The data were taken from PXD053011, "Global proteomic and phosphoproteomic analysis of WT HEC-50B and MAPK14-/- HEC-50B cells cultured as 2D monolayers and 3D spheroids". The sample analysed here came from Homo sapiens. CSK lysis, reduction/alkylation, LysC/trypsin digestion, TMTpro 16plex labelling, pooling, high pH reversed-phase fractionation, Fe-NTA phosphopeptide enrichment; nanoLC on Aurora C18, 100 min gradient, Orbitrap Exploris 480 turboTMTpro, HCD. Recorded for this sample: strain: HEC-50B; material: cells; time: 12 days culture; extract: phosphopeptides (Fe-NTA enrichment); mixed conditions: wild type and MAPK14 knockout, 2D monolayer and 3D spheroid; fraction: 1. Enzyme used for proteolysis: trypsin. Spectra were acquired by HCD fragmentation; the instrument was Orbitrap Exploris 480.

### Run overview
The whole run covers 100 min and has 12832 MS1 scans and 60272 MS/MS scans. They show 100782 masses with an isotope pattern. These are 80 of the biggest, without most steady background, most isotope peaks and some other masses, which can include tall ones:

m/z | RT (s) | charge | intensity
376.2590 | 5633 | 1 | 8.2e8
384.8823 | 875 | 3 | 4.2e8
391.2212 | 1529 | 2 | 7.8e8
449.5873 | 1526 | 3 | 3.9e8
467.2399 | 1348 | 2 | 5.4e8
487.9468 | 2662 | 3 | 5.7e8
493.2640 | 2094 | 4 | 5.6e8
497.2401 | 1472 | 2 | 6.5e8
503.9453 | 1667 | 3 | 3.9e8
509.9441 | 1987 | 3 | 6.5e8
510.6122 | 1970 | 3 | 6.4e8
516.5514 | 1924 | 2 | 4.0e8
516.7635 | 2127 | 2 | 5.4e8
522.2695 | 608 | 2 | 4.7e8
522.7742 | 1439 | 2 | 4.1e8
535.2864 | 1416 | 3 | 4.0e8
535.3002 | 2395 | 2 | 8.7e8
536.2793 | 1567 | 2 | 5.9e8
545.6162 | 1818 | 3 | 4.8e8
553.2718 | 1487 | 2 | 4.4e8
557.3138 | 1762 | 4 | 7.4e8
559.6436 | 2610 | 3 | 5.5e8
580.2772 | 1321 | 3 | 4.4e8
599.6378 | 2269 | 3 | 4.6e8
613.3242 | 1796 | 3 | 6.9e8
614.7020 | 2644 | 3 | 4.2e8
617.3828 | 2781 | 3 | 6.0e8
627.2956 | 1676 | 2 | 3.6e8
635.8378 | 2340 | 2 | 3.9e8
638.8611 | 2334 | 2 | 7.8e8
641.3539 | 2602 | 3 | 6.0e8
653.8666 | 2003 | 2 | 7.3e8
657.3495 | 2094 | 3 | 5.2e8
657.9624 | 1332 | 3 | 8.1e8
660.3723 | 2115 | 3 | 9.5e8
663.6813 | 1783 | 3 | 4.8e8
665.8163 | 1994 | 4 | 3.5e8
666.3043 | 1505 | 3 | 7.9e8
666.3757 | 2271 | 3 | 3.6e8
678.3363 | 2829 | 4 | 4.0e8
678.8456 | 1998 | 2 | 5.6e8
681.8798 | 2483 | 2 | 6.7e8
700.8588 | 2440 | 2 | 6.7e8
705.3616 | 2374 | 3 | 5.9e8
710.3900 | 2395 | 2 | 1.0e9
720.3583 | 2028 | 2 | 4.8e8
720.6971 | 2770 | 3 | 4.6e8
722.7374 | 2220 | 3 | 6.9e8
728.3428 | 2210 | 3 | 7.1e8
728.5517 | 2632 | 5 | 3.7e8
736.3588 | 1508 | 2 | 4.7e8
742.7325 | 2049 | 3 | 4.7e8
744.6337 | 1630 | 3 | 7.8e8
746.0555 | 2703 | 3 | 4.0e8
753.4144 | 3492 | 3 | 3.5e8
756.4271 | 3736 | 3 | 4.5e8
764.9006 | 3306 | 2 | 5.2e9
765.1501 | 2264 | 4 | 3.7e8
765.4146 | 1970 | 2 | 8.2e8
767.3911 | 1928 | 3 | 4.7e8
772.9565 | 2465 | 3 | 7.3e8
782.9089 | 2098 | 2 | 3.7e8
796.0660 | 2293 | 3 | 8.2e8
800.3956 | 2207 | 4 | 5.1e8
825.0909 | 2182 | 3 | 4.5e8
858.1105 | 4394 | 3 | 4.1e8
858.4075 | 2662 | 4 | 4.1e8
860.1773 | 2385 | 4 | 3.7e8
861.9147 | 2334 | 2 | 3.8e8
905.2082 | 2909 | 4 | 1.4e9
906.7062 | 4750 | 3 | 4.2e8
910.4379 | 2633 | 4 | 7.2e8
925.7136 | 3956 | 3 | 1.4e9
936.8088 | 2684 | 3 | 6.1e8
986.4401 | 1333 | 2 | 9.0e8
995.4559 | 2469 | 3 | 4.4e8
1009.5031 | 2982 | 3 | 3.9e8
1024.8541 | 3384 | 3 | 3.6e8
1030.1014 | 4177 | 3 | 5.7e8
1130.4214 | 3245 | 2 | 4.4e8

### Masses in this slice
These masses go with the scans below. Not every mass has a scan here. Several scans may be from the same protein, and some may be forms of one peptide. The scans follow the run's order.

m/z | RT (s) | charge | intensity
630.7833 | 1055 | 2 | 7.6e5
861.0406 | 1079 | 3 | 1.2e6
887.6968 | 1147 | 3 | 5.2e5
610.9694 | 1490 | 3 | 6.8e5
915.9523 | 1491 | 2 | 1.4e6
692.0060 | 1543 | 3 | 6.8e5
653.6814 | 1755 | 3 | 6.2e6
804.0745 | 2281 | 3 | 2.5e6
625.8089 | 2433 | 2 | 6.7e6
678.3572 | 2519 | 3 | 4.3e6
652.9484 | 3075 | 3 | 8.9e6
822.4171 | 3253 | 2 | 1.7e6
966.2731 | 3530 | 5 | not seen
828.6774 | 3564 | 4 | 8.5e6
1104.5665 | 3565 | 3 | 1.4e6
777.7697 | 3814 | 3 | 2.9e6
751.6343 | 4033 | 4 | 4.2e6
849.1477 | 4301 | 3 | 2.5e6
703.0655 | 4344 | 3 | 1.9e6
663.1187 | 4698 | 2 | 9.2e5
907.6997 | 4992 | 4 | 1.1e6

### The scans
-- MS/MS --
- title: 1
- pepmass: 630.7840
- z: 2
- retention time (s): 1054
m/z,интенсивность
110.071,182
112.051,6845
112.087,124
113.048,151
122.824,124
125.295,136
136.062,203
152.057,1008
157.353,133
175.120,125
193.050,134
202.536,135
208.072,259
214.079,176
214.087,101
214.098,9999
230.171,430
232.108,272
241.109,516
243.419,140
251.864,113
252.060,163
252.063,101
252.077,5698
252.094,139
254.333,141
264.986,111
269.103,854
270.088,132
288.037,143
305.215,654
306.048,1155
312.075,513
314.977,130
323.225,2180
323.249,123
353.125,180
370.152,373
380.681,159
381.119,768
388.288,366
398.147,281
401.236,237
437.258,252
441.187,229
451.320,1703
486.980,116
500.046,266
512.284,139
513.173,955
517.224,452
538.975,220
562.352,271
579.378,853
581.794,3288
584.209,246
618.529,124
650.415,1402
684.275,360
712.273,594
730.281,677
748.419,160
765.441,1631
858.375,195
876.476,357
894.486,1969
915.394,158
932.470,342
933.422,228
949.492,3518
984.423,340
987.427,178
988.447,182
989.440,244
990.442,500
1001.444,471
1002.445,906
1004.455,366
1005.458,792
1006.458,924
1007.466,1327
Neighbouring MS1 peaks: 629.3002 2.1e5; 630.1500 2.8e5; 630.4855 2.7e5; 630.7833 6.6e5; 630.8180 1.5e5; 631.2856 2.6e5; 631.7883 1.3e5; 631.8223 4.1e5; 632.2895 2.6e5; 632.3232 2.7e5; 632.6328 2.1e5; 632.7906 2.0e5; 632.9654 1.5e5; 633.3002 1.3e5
Assignment: unassigned

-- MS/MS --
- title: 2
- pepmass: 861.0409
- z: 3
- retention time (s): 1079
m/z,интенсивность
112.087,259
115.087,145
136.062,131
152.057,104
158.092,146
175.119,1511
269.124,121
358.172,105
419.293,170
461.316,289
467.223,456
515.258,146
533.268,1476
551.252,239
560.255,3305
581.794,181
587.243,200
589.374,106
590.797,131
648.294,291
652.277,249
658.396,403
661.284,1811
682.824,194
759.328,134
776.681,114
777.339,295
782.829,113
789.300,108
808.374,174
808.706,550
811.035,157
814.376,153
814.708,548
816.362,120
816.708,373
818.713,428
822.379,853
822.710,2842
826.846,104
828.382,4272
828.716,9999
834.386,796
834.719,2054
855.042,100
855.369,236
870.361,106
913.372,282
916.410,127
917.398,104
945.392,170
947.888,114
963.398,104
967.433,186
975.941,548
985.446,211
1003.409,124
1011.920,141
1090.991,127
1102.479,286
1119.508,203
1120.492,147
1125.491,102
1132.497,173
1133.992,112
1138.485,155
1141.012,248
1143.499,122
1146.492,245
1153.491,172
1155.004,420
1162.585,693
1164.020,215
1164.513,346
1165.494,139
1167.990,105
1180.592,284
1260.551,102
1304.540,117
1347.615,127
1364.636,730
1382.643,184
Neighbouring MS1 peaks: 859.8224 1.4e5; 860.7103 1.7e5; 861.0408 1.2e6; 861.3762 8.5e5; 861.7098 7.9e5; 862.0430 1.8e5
Assignment: [TMTpro]-RQS[Phospho]SSSAGDSDGEREDSAAER (prob. 75%) or [TMTpro]-RQSS[Phospho]SSAGDSDGEREDSAAER (prob. 10%) or [TMTpro]-RQSSSS[Phospho]AGDSDGEREDSAAER (prob. 5%) or [TMTpro]-RQSSS[Phospho]SAGDSDGEREDSAAER (prob. 5%)
Source protein: N-alpha-acetyltransferase 38, NatC auxiliary subunit (NAA38, Q9BRA0)
Marked peaks for the leading candidate: R-NH3 immonium = 112.09; y1-NH3+ = 158.09; y1+ = 175.12; y3-NH3+ = 358.17; b1+ = 461.32; y8++ = 467.22; y5-H2O+ = 515.26; y5+ = 533.27; y10-H2O++ = 551.25; y10++ = 560.26; b9-H3PO4++ = 581.79; b2+ = 589.37; y6+ = 648.29; y12-H2O++ = 652.28; b3-H3PO4+ = 658.40; y12++ = 661.28; b11-H3PO4++ = 682.82; y7-H2O+ = 759.33; y7+ = 777.34; y15++ = 782.83; p-H3PO4+++ = 828.38; p-H3PO4+++ isotope = 828.72; p-H2O+++ = 855.04; p-NH3+++ = 855.37; y18++ = 913.37; y8-NH3+ = 916.41; y19-H3PO4++ = 947.89; b16-H3PO4++ = 975.94; y20-H3PO4++ = 1011.92; y10-NH3+ = 1102.48; y10+ = 1119.51; b20-H3PO4++ = 1155.00; b9-H3PO4+ = 1162.59; b9+ = 1260.55; y12-NH3+ = 1304.54; b11-H3PO4+ = 1364.64

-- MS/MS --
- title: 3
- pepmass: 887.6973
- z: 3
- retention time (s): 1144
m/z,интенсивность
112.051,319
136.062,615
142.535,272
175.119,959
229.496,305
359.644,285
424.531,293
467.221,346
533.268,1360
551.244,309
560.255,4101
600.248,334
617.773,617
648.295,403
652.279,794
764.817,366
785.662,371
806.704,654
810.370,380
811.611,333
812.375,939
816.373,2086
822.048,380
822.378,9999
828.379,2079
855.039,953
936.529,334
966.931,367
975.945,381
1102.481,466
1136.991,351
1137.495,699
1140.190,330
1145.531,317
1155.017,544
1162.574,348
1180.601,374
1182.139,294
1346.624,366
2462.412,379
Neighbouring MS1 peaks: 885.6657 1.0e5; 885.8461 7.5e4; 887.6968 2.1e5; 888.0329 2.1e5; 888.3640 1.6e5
Assignment: [TMTpro]-RQS[Phospho]SSSAGDS[Phospho]DGEREDSAAER (prob. 25%) or [TMTpro]-RQSSS[Phospho]SAGDS[Phospho]DGEREDSAAER (prob. 25%) or [TMTpro]-RQSS[Phospho]SSAGDS[Phospho]DGEREDSAAER (prob. 25%) or [TMTpro]-RQSSSS[Phospho]AGDS[Phospho]DGEREDSAAER (prob. 20%)
Source protein: N-alpha-acetyltransferase 38, NatC auxiliary subunit (NAA38, Q9BRA0)
Marked peaks for the leading candidate: y1+ = 175.12; y8++ = 467.22; y5+ = 533.27; y10-H2O++ = 551.24; y10++ = 560.26; y11++ = 617.77; y6+ = 648.30; y12-H3PO4++ = 652.28; p-H3PO4+++ = 855.04; y10-NH3+ = 1102.48; b8+ = 1145.53; b9-H3PO4+ = 1162.57

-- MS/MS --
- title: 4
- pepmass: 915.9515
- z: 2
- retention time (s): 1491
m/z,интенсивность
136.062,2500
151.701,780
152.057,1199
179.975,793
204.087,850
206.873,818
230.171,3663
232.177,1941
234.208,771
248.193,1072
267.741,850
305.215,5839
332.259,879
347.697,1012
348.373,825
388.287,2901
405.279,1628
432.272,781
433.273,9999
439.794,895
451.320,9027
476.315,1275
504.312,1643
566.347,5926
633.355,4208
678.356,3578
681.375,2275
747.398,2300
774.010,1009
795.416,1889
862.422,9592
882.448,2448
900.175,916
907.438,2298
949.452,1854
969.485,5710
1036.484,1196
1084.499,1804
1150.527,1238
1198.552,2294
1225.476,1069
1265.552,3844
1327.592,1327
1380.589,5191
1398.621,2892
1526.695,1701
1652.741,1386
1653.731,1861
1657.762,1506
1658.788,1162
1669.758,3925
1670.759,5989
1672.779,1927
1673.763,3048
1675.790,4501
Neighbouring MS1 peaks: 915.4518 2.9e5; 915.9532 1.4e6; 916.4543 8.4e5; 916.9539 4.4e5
Assignment: [TMTpro]-QAENDSSNDDK[TMTpro] (prob. 99%)
Source protein: Serrate RNA effector molecule homolog (SRRT, Q9BXP5)
Marked peaks: intact tag = 305.22; a1+ = 405.28; b1+ = 433.27; y1+ = 451.32; a2+ = 476.32; b2+ = 504.31; y2+ = 566.35; b3+ = 633.36; y3+ = 681.38; b4+ = 747.40; y4+ = 795.42; b5+ = 862.42; y5+ = 882.45; p-NH3++ = 907.44; b6+ = 949.45; y6+ = 969.49; b7+ = 1036.48; y7+ = 1084.50; b8+ = 1150.53; y8+ = 1198.55; b9+ = 1265.55; y9+ = 1327.59; b10+ = 1380.59; y10+ = 1398.62

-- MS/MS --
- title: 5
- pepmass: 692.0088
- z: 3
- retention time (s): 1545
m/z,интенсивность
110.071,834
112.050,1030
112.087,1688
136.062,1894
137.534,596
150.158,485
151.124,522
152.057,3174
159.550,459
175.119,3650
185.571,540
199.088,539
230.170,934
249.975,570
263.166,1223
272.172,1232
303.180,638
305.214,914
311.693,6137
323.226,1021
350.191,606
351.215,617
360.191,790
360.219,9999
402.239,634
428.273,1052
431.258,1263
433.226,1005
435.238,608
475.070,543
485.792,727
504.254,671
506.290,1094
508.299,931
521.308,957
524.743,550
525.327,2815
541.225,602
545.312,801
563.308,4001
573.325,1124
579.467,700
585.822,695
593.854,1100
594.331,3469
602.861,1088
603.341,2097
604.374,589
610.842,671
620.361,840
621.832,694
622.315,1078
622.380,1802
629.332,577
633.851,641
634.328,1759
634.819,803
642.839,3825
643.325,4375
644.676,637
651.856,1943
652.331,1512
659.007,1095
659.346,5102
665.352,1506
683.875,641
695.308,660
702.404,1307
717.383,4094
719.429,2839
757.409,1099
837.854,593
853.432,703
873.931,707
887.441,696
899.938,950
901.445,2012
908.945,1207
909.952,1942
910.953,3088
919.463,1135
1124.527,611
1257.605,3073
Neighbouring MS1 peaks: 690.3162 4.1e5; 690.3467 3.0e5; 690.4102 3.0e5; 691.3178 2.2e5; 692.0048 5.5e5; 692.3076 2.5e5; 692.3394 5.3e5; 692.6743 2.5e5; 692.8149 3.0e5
Assignment: [TMTpro]-SGGGPGPSGSET[Phospho]PPPPRR (prob. 65%) or [TMTpro]-SGGGPGPSGS[Phospho]ETPPPPRR (prob. 15%) or [TMTpro]-SGGGPGPS[Phospho]GSETPPPPRR (prob. 15%)
Source protein: Inositol-trisphosphate 3-kinase B (ITPKB, P27987)
Marked peaks for the leading candidate: R-NH3 immonium = 112.09; y1+ = 175.12; y4++ = 263.17; y5-NH3++ = 303.18; intact tag = 305.21; y5++ = 311.69; internal PPR = 351.22; y6++ = 360.22; y3+ = 428.27; b2-H2O+ = 431.26; b3+ = 506.29; y4-NH3+ = 508.30; y4+ = 525.33; b4+ = 563.31; y5+ = 622.38; p-H3PO4+++ = 659.35; y6-NH3+ = 702.40; b6+ = 717.38; y6+ = 719.43; b12-H3PO4+ = 1257.61

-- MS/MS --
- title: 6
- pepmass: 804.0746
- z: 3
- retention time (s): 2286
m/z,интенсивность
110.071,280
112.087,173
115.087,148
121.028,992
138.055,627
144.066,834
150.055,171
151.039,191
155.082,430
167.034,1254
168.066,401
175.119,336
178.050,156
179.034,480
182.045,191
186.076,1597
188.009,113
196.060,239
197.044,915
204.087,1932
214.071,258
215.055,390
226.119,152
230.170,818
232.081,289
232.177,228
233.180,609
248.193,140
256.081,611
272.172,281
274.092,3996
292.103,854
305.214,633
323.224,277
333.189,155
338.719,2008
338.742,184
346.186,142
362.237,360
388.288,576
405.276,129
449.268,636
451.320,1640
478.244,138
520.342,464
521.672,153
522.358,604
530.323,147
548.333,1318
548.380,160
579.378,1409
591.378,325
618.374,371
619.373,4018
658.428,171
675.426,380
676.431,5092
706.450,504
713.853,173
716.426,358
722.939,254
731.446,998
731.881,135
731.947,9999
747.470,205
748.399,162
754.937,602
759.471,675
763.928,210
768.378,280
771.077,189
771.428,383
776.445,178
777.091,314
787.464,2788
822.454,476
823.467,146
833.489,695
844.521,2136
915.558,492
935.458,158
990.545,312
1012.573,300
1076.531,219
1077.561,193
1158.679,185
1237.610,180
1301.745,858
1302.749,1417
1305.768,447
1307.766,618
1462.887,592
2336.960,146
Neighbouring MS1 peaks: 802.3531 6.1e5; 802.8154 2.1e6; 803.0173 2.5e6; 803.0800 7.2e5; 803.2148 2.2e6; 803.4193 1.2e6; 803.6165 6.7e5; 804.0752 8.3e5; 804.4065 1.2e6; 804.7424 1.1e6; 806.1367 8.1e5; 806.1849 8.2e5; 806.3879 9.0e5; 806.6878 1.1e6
Assignment: [TMTpro]-GS[Glycan:O-HexNAc1Hex1NeuAc2]VAPAPGAK[TMTpro] (prob. 90%)
Source protein: Xyloside xylosyltransferase 1 (XXYLT1, Q8NBI6)
Marked peaks: HexNAc fragment = 138.06; HexNAc fragment = 144.07; internal PG = 155.08; HexNAc-2H2O = 168.07; HexNAc-H2O = 186.08; HexNAc = 204.09; internal APG = 226.12; NeuAc-H2O = 274.09; NeuAc = 292.10; intact tag = 305.21; y4++ = 338.72; b1+ = 362.24; b2+ = 449.27; y1+ = 451.32; a3+ = 520.34; y2+ = 522.36; b3-H2O+ = 530.32; b3+ = 548.33; y3+ = 579.38; a4+ = 591.38; b4+ = 619.37; y4+ = 676.43; b5+ = 716.43; Y0++ = 731.95; y5+ = 747.47; a6+ = 759.47; b6+ = 787.46; Y1++ = 833.49; y6+ = 844.52; y7+ = 915.56; b9+ = 1012.57; Y0+ = 1462.89

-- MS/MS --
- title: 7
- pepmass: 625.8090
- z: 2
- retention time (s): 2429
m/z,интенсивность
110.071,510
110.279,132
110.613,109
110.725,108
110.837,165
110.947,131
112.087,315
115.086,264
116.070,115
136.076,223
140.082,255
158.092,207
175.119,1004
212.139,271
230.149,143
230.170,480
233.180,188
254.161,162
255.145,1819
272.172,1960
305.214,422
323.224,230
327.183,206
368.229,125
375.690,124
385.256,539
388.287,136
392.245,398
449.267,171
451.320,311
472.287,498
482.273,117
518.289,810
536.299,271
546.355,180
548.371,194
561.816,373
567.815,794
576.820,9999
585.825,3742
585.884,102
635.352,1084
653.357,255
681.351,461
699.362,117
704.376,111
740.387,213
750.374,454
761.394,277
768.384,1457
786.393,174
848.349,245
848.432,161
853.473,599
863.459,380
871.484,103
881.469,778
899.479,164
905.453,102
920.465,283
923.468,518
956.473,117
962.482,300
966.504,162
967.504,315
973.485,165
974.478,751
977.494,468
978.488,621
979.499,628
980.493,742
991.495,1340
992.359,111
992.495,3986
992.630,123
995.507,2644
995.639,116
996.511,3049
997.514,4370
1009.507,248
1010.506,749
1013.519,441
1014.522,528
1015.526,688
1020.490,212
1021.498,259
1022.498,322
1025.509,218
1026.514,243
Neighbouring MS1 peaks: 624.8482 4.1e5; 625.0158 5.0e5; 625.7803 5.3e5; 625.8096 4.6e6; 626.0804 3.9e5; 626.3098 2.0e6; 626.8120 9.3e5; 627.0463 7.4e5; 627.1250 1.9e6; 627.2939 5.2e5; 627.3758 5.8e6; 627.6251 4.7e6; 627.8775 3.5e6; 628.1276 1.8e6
Assignment: [TMTpro]-SGS[Phospho]YSLPR (prob. 95%)
Source protein: Specifically androgen-regulated gene protein (SARG, Q9BW04)
Marked peaks: R-NH3 immonium = 112.09; Y immonium = 136.08; y1-NH3+ = 158.09; y1+ = 175.12; y2-H2O+ = 254.16; y2-NH3+ = 255.15; y2+ = 272.17; intact tag = 305.21; y3-NH3+ = 368.23; y3+ = 385.26; b1+ = 392.25; b2+ = 449.27; y4+ = 472.29; b3-H3PO4+ = 518.29; p-H3PO4++ = 576.82; y5+ = 635.35; b4-H3PO4+ = 681.35; y6-H3PO4+ = 704.38; y7-H3PO4+ = 761.39; b5-H3PO4+ = 768.38; b5-H2O+ = 848.35; b6-H3PO4+ = 881.47

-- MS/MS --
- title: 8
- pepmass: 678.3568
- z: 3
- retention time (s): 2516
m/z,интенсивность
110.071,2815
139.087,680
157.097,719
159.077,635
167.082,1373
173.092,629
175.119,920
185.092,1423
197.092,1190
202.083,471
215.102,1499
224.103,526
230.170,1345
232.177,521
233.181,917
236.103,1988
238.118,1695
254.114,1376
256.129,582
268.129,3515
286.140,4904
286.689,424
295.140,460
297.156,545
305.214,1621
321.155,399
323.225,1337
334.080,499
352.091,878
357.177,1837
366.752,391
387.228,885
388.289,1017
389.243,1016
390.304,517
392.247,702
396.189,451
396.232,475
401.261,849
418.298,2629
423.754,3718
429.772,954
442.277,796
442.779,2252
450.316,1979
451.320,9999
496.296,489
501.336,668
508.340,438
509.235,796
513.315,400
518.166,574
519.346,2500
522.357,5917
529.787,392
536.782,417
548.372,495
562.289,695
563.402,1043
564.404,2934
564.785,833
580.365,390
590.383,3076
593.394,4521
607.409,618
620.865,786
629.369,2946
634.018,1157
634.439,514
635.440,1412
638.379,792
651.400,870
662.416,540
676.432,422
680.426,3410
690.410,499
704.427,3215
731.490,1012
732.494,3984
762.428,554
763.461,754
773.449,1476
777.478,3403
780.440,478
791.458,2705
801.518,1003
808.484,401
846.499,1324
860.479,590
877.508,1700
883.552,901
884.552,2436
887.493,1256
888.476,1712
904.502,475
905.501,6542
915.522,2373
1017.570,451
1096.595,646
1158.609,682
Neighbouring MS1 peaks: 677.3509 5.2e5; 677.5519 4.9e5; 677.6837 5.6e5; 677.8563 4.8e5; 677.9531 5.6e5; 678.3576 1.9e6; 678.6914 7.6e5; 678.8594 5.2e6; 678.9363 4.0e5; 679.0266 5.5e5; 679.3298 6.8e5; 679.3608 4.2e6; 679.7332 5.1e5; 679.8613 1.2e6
Assignment: [TMTpro]-LTANSNPSS[Phospho]PSAAK[TMTpro] (prob. 90%) or [TMTpro]-LTANSNPS[Phospho]SPSAAK[TMTpro] (prob. 5%)
Source protein: MRG/MORF4L-binding protein (MRGBP, Q9NV56)
Marked peaks for the leading candidate: internal PS-CO = 157.10; internal SA = 159.08; internal PS-H2O = 167.08; internal TA = 173.09; internal PS = 185.09; internal NS = 202.08; internal PSA-H2O = 238.12; internal PSA = 256.13; intact tag = 305.21; internal PSS[Phospho]-H2O = 334.08; internal PSS[Phospho] = 352.09; y5++ = 389.24; a1+ = 390.30; b1+ = 418.30; y6-H3PO4++ = 423.75; y1+ = 451.32; b2-H2O+ = 501.34; b2+ = 519.35; y2+ = 522.36; y8++ = 564.79; b3+ = 590.38; y3+ = 593.39; y4-H2O+ = 662.42; a4+ = 676.43; y4+ = 680.43; b4+ = 704.43; a5+ = 763.46; b5-H2O+ = 773.45; y5+ = 777.48; b5+ = 791.46; y6-H3PO4+ = 846.50; a6+ = 877.51; b6-H2O+ = 887.49; b6-NH3+ = 888.48; b6+ = 905.50; b9-H3PO4+ = 1158.61

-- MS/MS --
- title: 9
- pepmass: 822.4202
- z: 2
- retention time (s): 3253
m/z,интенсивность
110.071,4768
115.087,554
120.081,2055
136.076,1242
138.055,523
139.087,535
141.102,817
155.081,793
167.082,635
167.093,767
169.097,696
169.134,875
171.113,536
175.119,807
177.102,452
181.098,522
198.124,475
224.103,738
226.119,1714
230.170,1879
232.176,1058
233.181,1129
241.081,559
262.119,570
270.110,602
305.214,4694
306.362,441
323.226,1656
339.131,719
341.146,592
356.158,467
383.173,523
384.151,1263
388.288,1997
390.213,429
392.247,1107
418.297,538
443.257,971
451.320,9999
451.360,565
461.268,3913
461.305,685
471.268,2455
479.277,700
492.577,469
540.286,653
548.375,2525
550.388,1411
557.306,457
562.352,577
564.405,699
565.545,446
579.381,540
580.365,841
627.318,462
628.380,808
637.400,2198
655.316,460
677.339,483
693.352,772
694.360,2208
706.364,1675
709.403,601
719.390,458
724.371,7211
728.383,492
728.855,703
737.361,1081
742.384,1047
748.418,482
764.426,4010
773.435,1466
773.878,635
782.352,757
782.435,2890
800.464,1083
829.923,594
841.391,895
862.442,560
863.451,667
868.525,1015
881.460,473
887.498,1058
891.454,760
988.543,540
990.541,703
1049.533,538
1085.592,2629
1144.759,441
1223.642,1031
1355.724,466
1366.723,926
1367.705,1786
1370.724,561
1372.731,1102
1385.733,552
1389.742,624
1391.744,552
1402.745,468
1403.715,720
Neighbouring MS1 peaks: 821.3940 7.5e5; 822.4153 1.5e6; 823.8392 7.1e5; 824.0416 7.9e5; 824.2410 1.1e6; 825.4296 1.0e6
Assignment: [TMTpro]-SS[Phospho]PTSYWK[TMTpro] (prob. 98%)
Source protein: Unconventional myosin-XVIIIa (MYO18A, Q92614)
Marked peaks: Y immonium = 136.08; intact tag = 305.21; b1+ = 392.25; y1+ = 451.32; b2-H3PO4+ = 461.27; y2+ = 637.40; p-H3PO4++ = 773.44; y3+ = 800.46; y4+ = 887.50; y5+ = 988.54; y6+ = 1085.59

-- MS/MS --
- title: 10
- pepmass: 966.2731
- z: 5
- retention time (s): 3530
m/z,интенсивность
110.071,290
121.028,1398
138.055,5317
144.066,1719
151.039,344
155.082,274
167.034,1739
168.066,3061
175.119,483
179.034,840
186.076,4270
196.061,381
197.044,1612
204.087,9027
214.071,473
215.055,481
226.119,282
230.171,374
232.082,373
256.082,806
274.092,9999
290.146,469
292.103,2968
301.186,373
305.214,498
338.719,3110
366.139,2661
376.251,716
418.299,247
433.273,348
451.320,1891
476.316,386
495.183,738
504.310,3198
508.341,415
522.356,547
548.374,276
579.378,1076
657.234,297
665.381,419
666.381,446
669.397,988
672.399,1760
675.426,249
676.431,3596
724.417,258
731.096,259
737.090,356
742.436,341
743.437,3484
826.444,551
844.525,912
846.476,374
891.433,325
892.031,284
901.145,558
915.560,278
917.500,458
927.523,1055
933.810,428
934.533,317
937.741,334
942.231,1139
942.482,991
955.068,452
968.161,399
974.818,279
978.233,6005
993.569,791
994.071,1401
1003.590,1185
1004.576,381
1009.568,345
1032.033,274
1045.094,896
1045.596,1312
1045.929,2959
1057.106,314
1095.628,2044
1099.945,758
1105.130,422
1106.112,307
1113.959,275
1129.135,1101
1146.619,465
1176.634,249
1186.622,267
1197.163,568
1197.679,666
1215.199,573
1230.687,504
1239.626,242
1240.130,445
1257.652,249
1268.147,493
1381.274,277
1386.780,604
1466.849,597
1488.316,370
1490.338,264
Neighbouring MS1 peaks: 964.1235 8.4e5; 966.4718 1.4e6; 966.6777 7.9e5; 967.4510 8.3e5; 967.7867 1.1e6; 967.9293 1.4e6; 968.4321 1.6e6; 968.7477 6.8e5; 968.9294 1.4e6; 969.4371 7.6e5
Assignment: [TMTpro]-AGAPAAPSPPALELARGSVAPAPGAK[TMTpro] + O-linked sugar of composition HexNAc2Hex2NeuAc4 (+1894.646 Da) (site open) (prob. 90%)
Source protein: Xyloside xylosyltransferase 1 (XXYLT1, Q8NBI6)
Marked peaks: HexNAc fragment = 138.06; HexNAc fragment = 144.07; internal PG = 155.08; HexNAc-2H2O = 168.07; HexNAc-H2O = 186.08; HexNAc = 204.09; internal GAP = 226.12; NeuAc-H2O = 274.09; NeuAc = 292.10; intact tag = 305.21; y4++ = 338.72; HexHexNAc = 366.14; b1+ = 376.25; b2+ = 433.27; y1+ = 451.32; a3+ = 476.32; b3+ = 504.31; y2+ = 522.36; y3+ = 579.38; HexHexNAcNeuAc = 657.23; y18+++ = 669.40; b5+ = 672.40; y4+ = 676.43; b6+ = 743.44; y6+ = 844.53; y7+ = 915.56; b8+ = 927.52; y17++ = 955.07; Y0+++ = 978.23; y18++ = 1003.59; b19++ = 1009.57; b20++ = 1045.09; b20++ isotope = 1045.60; Y1+++ = 1045.93; y20++ = 1095.63; b22++ = 1129.14; b24-H2O++ = 1197.16; y23++ = 1215.20; Y0++ = 1466.85

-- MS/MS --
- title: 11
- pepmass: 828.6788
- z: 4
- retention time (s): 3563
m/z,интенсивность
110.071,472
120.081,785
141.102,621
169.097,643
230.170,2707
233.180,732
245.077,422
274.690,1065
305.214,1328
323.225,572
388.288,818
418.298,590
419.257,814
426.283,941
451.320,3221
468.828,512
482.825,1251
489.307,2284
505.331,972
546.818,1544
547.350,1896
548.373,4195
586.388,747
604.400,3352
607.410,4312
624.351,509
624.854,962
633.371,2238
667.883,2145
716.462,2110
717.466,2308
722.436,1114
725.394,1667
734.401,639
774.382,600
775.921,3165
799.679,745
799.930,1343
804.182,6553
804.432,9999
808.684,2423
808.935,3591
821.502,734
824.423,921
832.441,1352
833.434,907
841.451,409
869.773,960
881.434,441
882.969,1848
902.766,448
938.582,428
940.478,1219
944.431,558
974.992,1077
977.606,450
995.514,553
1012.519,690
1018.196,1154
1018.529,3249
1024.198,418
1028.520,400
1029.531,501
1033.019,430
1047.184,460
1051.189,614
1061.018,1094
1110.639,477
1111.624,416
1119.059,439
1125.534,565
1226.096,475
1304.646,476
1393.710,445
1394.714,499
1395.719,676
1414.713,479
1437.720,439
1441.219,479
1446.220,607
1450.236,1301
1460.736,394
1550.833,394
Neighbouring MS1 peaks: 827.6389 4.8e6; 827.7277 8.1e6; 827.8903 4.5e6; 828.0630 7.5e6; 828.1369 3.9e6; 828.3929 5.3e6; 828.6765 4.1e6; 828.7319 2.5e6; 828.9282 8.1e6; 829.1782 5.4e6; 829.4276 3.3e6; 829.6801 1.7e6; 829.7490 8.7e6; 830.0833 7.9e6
Assignment: [TMTpro]-NK[TMTpro]LEGDS[Phospho]DVDSELEDRVDGVK[TMTpro] (prob. 99%)
Source protein: Unconventional myosin-XVIIIa (MYO18A, Q92614)
Marked peaks: internal ED = 245.08; intact tag = 305.21; b1+ = 419.26; b2++ = 426.28; y1+ = 451.32; b3++ = 482.83; y6++ = 489.31; y7++ = 546.82; b4++ = 547.35; y3+ = 607.41; b6-NH3++ = 624.85; b6++ = 633.37; y9++ = 667.88; y4+ = 722.44; b8-H3PO4++ = 725.39; b8++ = 774.38; y11++ = 775.92; p-H3PO4++++ = 804.18; p-H3PO4++++ isotope = 804.43; y5+ = 821.50; p-NH3++++ = 824.42; b10-H3PO4++ = 832.44; y12++ = 833.43; b10++ = 881.43; y13++ = 882.97; y14++ = 940.48; y15-H3PO4++ = 974.99; y6+ = 977.61; y17-H3PO4++ = 1061.02; b15-H3PO4++ = 1119.06; y18-H3PO4++ = 1125.53; b7-H2O+ = 1414.71; y11+ = 1550.83

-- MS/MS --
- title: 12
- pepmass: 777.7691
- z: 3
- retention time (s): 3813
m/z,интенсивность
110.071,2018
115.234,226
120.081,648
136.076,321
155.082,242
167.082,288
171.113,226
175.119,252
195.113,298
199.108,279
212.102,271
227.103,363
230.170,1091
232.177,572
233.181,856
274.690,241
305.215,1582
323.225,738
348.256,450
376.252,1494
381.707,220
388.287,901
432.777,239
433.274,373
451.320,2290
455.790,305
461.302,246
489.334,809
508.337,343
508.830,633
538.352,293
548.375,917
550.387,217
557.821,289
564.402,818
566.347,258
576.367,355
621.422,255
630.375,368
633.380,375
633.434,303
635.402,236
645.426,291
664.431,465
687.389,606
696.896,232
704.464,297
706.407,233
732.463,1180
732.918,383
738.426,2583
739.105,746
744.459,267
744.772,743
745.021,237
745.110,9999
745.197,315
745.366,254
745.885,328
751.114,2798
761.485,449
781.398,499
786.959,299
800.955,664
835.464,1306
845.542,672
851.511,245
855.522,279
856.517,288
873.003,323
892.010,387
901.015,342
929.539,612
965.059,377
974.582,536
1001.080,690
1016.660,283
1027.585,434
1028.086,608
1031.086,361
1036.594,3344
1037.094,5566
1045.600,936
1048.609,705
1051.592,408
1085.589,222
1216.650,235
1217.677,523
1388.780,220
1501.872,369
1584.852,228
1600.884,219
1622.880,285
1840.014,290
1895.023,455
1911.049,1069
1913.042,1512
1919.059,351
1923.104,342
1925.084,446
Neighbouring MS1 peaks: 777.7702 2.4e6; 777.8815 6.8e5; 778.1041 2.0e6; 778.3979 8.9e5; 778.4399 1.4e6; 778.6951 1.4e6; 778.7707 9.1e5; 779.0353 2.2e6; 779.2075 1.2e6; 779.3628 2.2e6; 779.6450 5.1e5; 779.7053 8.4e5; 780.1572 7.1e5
Assignment: [TMTpro]-ALSGVLEQDRVQS[Phospho]LK[TMTpro] (prob. 99%)
Source protein: Isoform 2 of HBS1-like protein (HBS1L, Q9Y450-2) (or a close relative)
Marked peaks: intact tag = 305.22; a1+ = 348.26; b1+ = 376.25; y1+ = 451.32; b2+ = 489.33; y6-H3PO4++ = 508.83; a3+ = 548.38; y6++ = 557.82; y2+ = 564.40; y7-H3PO4++ = 566.35; b3+ = 576.37; y8-H3PO4++ = 630.38; b4+ = 633.38; y3-H3PO4+ = 633.43; b10++ = 687.39; a5+ = 704.46; b5+ = 732.46; p-H3PO4+++ = 745.11; y4-H3PO4+ = 761.49; b12++ = 800.96; b13-H3PO4++ = 835.46; b6+ = 845.54; y13-H3PO4++ = 873.00; b14-H3PO4++ = 892.01; y14-H3PO4++ = 929.54; b7+ = 974.58; y6-H3PO4+ = 1016.66; b9+ = 1217.68; y9-H3PO4+ = 1388.78; y10-H3PO4+ = 1501.87; b12+ = 1600.88

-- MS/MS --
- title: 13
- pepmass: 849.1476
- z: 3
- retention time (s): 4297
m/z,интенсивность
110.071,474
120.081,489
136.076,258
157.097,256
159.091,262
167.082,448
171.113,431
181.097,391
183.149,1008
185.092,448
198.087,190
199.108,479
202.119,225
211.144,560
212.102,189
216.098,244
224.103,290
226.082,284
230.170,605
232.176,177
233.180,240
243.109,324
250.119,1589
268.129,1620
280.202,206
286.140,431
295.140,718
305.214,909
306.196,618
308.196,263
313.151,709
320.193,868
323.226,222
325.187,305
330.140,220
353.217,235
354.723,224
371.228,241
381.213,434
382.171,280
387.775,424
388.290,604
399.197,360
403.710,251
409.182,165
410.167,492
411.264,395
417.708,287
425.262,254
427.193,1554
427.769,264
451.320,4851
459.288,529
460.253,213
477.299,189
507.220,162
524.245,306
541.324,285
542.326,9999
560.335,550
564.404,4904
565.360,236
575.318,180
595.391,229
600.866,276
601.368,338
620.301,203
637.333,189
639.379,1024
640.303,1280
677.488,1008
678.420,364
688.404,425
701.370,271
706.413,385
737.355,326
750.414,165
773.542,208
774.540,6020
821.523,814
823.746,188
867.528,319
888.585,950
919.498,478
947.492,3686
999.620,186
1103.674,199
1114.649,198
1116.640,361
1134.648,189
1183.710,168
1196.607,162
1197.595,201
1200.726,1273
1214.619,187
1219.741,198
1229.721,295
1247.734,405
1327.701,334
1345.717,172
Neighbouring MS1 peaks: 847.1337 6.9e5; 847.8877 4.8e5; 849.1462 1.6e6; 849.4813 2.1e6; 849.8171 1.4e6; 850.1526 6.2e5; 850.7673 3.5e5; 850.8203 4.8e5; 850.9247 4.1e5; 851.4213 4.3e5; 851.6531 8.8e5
Assignment: [TMTpro]-PGT[Phospho]PPLPTSLPSQNPILK[TMTpro] (prob. 99%)
Source protein: Serrate RNA effector molecule homolog (SRRT, Q9BXP5)
Marked peaks: internal PS-CO = 157.10; internal PS-H2O = 167.08; internal PT-CO = 171.11; internal PT-H2O = 181.10; internal PL-CO = 183.15; internal PS = 185.09; internal SQ-H2O = 198.09; internal PT = 199.11; internal PL = 211.14; internal NP = 212.10; internal SQ = 216.10; internal QN = 243.11; internal PTS-H2O = 268.13; internal PTS = 286.14; internal PSQ-H2O = 295.14; intact tag = 305.21; internal PPL = 308.20; internal PSQ = 313.15; internal NPI = 325.19; internal SQN = 330.14; y4++ = 387.78; internal PSQN = 427.19; y1+ = 451.32; b2+ = 459.29; internal PSQNP = 524.25; b3-H3PO4+ = 542.33; y2+ = 564.40; y8++ = 600.87; y8++ isotope = 601.37; internal PSQNPI = 637.33; b4-H3PO4+ = 639.38; b3+ = 640.30; y3+ = 677.49; b4+ = 737.36; y4+ = 774.54; y5+ = 888.59; a6+ = 919.50; b6+ = 947.49; y6-NH3+ = 999.62; y7+ = 1103.67; b9-H3PO4+ = 1134.65; y8-NH3+ = 1183.71; y8+ = 1200.73; b9-H2O+ = 1214.62; b10-H3PO4+ = 1247.73; b10-H2O+ = 1327.70; b10+ = 1345.72

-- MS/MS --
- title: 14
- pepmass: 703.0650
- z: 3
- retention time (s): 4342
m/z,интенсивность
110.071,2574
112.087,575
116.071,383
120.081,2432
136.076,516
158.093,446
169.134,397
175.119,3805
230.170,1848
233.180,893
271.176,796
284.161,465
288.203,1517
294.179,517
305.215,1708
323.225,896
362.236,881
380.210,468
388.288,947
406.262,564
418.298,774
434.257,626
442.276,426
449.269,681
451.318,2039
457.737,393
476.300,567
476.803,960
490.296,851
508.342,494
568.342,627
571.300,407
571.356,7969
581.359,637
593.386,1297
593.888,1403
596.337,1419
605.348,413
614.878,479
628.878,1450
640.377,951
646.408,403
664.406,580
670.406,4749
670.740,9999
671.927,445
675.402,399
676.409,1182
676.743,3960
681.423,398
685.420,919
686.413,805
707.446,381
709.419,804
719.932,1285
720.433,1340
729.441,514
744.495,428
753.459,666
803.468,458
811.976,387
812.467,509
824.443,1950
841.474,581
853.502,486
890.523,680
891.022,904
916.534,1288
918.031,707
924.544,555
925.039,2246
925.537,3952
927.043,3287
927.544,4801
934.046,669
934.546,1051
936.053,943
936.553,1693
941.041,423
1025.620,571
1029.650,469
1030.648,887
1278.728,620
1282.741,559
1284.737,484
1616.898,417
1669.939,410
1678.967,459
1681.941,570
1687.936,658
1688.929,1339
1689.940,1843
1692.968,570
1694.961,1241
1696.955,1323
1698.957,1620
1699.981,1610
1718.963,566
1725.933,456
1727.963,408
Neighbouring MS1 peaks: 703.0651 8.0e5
Assignment: [TMTpro]-GSFLDK[TMTpro]IS[Phospho]PSVLR (prob. 99%)
Source protein: Specifically androgen-regulated gene protein (SARG, Q9BW04)
Marked peaks: R-NH3 immonium = 112.09; F immonium = 120.08; y1-NH3+ = 158.09; y1+ = 175.12; y2-NH3+ = 271.18; internal PSV = 284.16; y2+ = 288.20; intact tag = 305.22; b1+ = 362.24; b2+ = 449.27; a3+ = 568.34; y5+ = 571.36; y8-H3PO4++ = 593.39; y8-H3PO4++ isotope = 593.89; b3+ = 596.34; b6++ = 628.88; y6-H3PO4+ = 640.38; p-H3PO4+++ = 670.41; p-H3PO4+++ isotope = 670.74; b7-H2O++ = 676.41; a4+ = 681.42; b7++ = 685.42; y10-H3PO4++ = 707.45; b4+ = 709.42; b8-H3PO4++ = 719.93; b8-H3PO4++ isotope = 720.43; y7-H3PO4+ = 753.46; b10-H3PO4++ = 811.98; b5+ = 824.44

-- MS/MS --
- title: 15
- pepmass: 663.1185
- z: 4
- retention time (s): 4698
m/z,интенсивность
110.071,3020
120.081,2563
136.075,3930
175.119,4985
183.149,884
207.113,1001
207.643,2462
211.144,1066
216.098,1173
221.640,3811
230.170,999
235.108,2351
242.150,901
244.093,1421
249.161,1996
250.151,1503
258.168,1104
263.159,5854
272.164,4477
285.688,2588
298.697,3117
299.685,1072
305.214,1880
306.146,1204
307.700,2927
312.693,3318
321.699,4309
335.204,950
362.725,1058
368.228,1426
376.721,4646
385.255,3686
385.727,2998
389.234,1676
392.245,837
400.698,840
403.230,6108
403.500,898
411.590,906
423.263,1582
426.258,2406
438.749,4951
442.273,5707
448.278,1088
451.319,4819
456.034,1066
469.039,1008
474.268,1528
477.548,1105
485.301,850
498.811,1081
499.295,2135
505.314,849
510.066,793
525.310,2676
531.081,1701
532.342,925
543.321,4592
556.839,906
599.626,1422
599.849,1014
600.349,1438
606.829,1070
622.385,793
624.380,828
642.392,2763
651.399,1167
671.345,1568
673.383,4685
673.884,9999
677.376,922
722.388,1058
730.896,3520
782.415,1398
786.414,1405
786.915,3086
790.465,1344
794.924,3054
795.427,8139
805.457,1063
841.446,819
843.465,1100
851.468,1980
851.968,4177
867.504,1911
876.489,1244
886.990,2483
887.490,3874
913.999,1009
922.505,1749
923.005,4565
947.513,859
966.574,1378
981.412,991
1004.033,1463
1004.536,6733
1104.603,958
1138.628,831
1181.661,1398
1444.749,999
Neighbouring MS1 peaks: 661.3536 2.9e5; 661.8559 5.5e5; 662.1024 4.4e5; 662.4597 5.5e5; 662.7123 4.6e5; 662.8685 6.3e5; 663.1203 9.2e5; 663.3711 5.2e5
Assignment: [TMTpro]-HTVYAALQDFSQVTLREPLR with an M+1 precursor (prob. 99%)
Source protein: Cytoplasmic FMR1-interacting protein 1 (CYFIP1, Q7L576)
Marked peaks: H immonium = 110.07; F immonium = 120.08; Y immonium = 136.08; y1+ = 175.12; internal PL-CO = 183.15; internal YA-CO = 207.11; internal PL = 211.14; internal SQ = 216.10; b1++ = 221.64; internal YA = 235.11; internal LQ = 242.15; internal QD = 244.09; b2-H2O++ = 263.16; b2++ = 272.16; intact tag = 305.21; internal YAA = 306.15; b3-H2O++ = 312.69; b3++ = 321.70; y3-NH3+ = 368.23; y3+ = 385.26; y6++ = 392.25; b4++ = 403.23; b5++ = 438.75; b1+ = 442.27; b6++ = 474.27; b2-H2O+ = 525.31; b2+ = 543.32; y10++ = 599.85; y10++ isotope = 600.35; b3-H2O+ = 624.38; b3+ = 642.39; y11++ = 673.38; y11++ isotope = 673.88; y12-NH3++ = 722.39; y12++ = 730.90; y13-NH3++ = 786.41; y13-NH3++ isotope = 786.92; y13++ = 794.92; y13++ isotope = 795.43; b4+ = 805.46; y14++ = 851.47; y14++ isotope = 851.97; y7-NH3+ = 867.50; b5+ = 876.49; y15++ = 886.99; y15++ isotope = 887.49; y16-NH3++ = 914.00; y16++ = 922.51; y16++ isotope = 923.01; y8-NH3+ = 966.57; y17++ = 1004.03; y17++ isotope = 1004.54; y10-NH3+ = 1181.66

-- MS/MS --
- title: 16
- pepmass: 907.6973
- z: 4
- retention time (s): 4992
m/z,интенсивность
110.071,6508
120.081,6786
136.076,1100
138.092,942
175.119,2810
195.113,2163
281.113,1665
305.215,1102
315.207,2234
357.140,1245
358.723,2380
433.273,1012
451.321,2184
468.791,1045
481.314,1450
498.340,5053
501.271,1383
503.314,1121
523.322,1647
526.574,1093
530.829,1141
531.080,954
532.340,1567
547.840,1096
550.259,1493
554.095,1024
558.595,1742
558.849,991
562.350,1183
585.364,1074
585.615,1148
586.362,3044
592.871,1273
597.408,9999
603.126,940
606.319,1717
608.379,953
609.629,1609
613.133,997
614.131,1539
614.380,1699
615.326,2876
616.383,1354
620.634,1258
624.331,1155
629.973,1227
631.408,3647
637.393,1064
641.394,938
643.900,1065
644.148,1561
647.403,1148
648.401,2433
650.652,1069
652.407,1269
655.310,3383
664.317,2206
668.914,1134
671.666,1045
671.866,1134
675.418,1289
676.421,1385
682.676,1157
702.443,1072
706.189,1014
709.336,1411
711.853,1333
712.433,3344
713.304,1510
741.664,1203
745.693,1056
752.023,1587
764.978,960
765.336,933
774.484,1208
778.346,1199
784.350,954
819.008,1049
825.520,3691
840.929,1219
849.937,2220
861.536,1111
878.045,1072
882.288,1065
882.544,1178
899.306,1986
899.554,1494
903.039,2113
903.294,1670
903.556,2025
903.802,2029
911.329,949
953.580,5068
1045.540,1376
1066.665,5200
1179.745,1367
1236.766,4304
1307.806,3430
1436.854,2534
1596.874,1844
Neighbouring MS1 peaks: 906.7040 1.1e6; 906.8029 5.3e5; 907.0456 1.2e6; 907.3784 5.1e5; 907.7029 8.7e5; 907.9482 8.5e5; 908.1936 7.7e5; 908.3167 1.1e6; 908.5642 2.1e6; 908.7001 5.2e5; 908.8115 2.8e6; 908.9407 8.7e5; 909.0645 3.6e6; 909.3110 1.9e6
Assignment: [TMTpro]-RVS[Phospho]SSS[Phospho]ELDLPSGDHC[Carbamidomethyl]EAGLLQLDVPLLR (prob. 40%) or [TMTpro]-RVS[Phospho]SS[Phospho]SELDLPSGDHC[Carbamidomethyl]EAGLLQLDVPLLR (prob. 25%) or [TMTpro]-RVSS[Phospho]SS[Phospho]ELDLPSGDHC[Carbamidomethyl]EAGLLQLDVPLLR (prob. 5%) or [TMTpro]-RVSS[Phospho]S[Phospho]SELDLPSGDHC[Carbamidomethyl]EAGLLQLDVPLLR (prob. 5%)
Source protein: Unconventional myosin-XVIIIa (MYO18A, Q92614)
Marked peaks for the leading candidate: H immonium = 110.07; y1+ = 175.12; intact tag = 305.22; b3-H3PO4++ = 315.21; internal PSGD = 357.14; b4-H3PO4++ = 358.72; y4-NH3+ = 481.31; y4+ = 498.34; b7-H3PO4++ = 550.26; y5+ = 597.41; b9-H3PO4++ = 664.32; y6+ = 712.43; b9++ = 713.30; y7+ = 825.52; y8+ = 953.58; y19++ = 1045.54; y9+ = 1066.67; y10+ = 1179.75; y11+ = 1236.77; y12+ = 1307.81; y13+ = 1436.85; y14+ = 1596.87

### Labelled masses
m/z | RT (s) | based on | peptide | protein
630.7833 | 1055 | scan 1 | unknown | -
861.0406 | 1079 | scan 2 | [TMTpro]-RQS[Phospho]SSSAGDSDGEREDSAAER (site uncertain) | NAA38
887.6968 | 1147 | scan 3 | [TMTpro]-RQS[Phospho]SSSAGDS[Phospho]DGEREDSAAER (site uncertain) | NAA38
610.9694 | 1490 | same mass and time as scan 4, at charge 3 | [TMTpro]-QAENDSSNDDK[TMTpro] | SRRT
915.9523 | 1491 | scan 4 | [TMTpro]-QAENDSSNDDK[TMTpro] | SRRT
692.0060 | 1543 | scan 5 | [TMTpro]-SGGGPGPSGSET[Phospho]PPPPRR (site uncertain) | ITPKB
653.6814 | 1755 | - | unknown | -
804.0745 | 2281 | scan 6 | [TMTpro]-GS[Glycan:O-HexNAc1Hex1NeuAc2]VAPAPGAK[TMTpro] | XXYLT1
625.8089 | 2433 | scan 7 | [TMTpro]-SGS[Phospho]YSLPR | SARG
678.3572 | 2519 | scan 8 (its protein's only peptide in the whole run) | [TMTpro]-LTANSNPSS[Phospho]PSAAK[TMTpro] (site uncertain) | MRGBP (rests on one peptide)
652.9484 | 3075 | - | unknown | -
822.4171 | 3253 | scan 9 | [TMTpro]-SS[Phospho]PTSYWK[TMTpro] | MYO18A
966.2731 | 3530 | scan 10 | [TMTpro]-AGAPAAPSPPALELARGSVAPAPGAK[TMTpro] + O-linked sugar of composition HexNAc2Hex2NeuAc4 (+1894.646 Da) (site open) | XXYLT1
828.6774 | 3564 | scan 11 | [TMTpro]-NK[TMTpro]LEGDS[Phospho]DVDSELEDRVDGVK[TMTpro] | MYO18A
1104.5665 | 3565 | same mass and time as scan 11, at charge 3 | [TMTpro]-NK[TMTpro]LEGDS[Phospho]DVDSELEDRVDGVK[TMTpro] | MYO18A
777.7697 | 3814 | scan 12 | [TMTpro]-ALSGVLEQDRVQS[Phospho]LK[TMTpro] | HBS1L (or a close relative)
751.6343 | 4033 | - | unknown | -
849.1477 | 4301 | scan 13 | [TMTpro]-PGT[Phospho]PPLPTSLPSQNPILK[TMTpro] | SRRT
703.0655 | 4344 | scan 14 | [TMTpro]-GSFLDK[TMTpro]IS[Phospho]PSVLR | SARG
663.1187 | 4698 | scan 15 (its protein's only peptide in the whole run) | [TMTpro]-HTVYAALQDFSQVTLREPLR with an M+1 precursor | CYFIP1 (rests on one peptide)
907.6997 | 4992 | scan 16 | [TMTpro]-RVS[Phospho]SSS[Phospho]ELDLPSGDHC[Carbamidomethyl]EAGLLQLDVPLLR (site uncertain) | MYO18A

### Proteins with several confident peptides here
- Scans 4 and 13: 2 peptides of Serrate RNA effector molecule homolog (SRRT, Q9BXP5). These scans cover residues 314-324 and 542-559 of its 876 residues.
- Scans 6 and 10: 2 peptides of Xyloside xylosyltransferase 1 (XXYLT1, Q8NBI6). These scans cover residues 60-85 of its 393 residues.
- Scans 7 and 14: 2 peptides of Specifically androgen-regulated gene protein (SARG, Q9BW04). These scans cover residues 129-136 and 512-524 of its 601 residues.
- Scans 9, 11 and 16: 3 peptides of Unconventional myosin-XVIIIa (MYO18A, Q92614). These scans cover residues 1065-1093, 1964-1984 and 2006-2013 of its 2054 residues.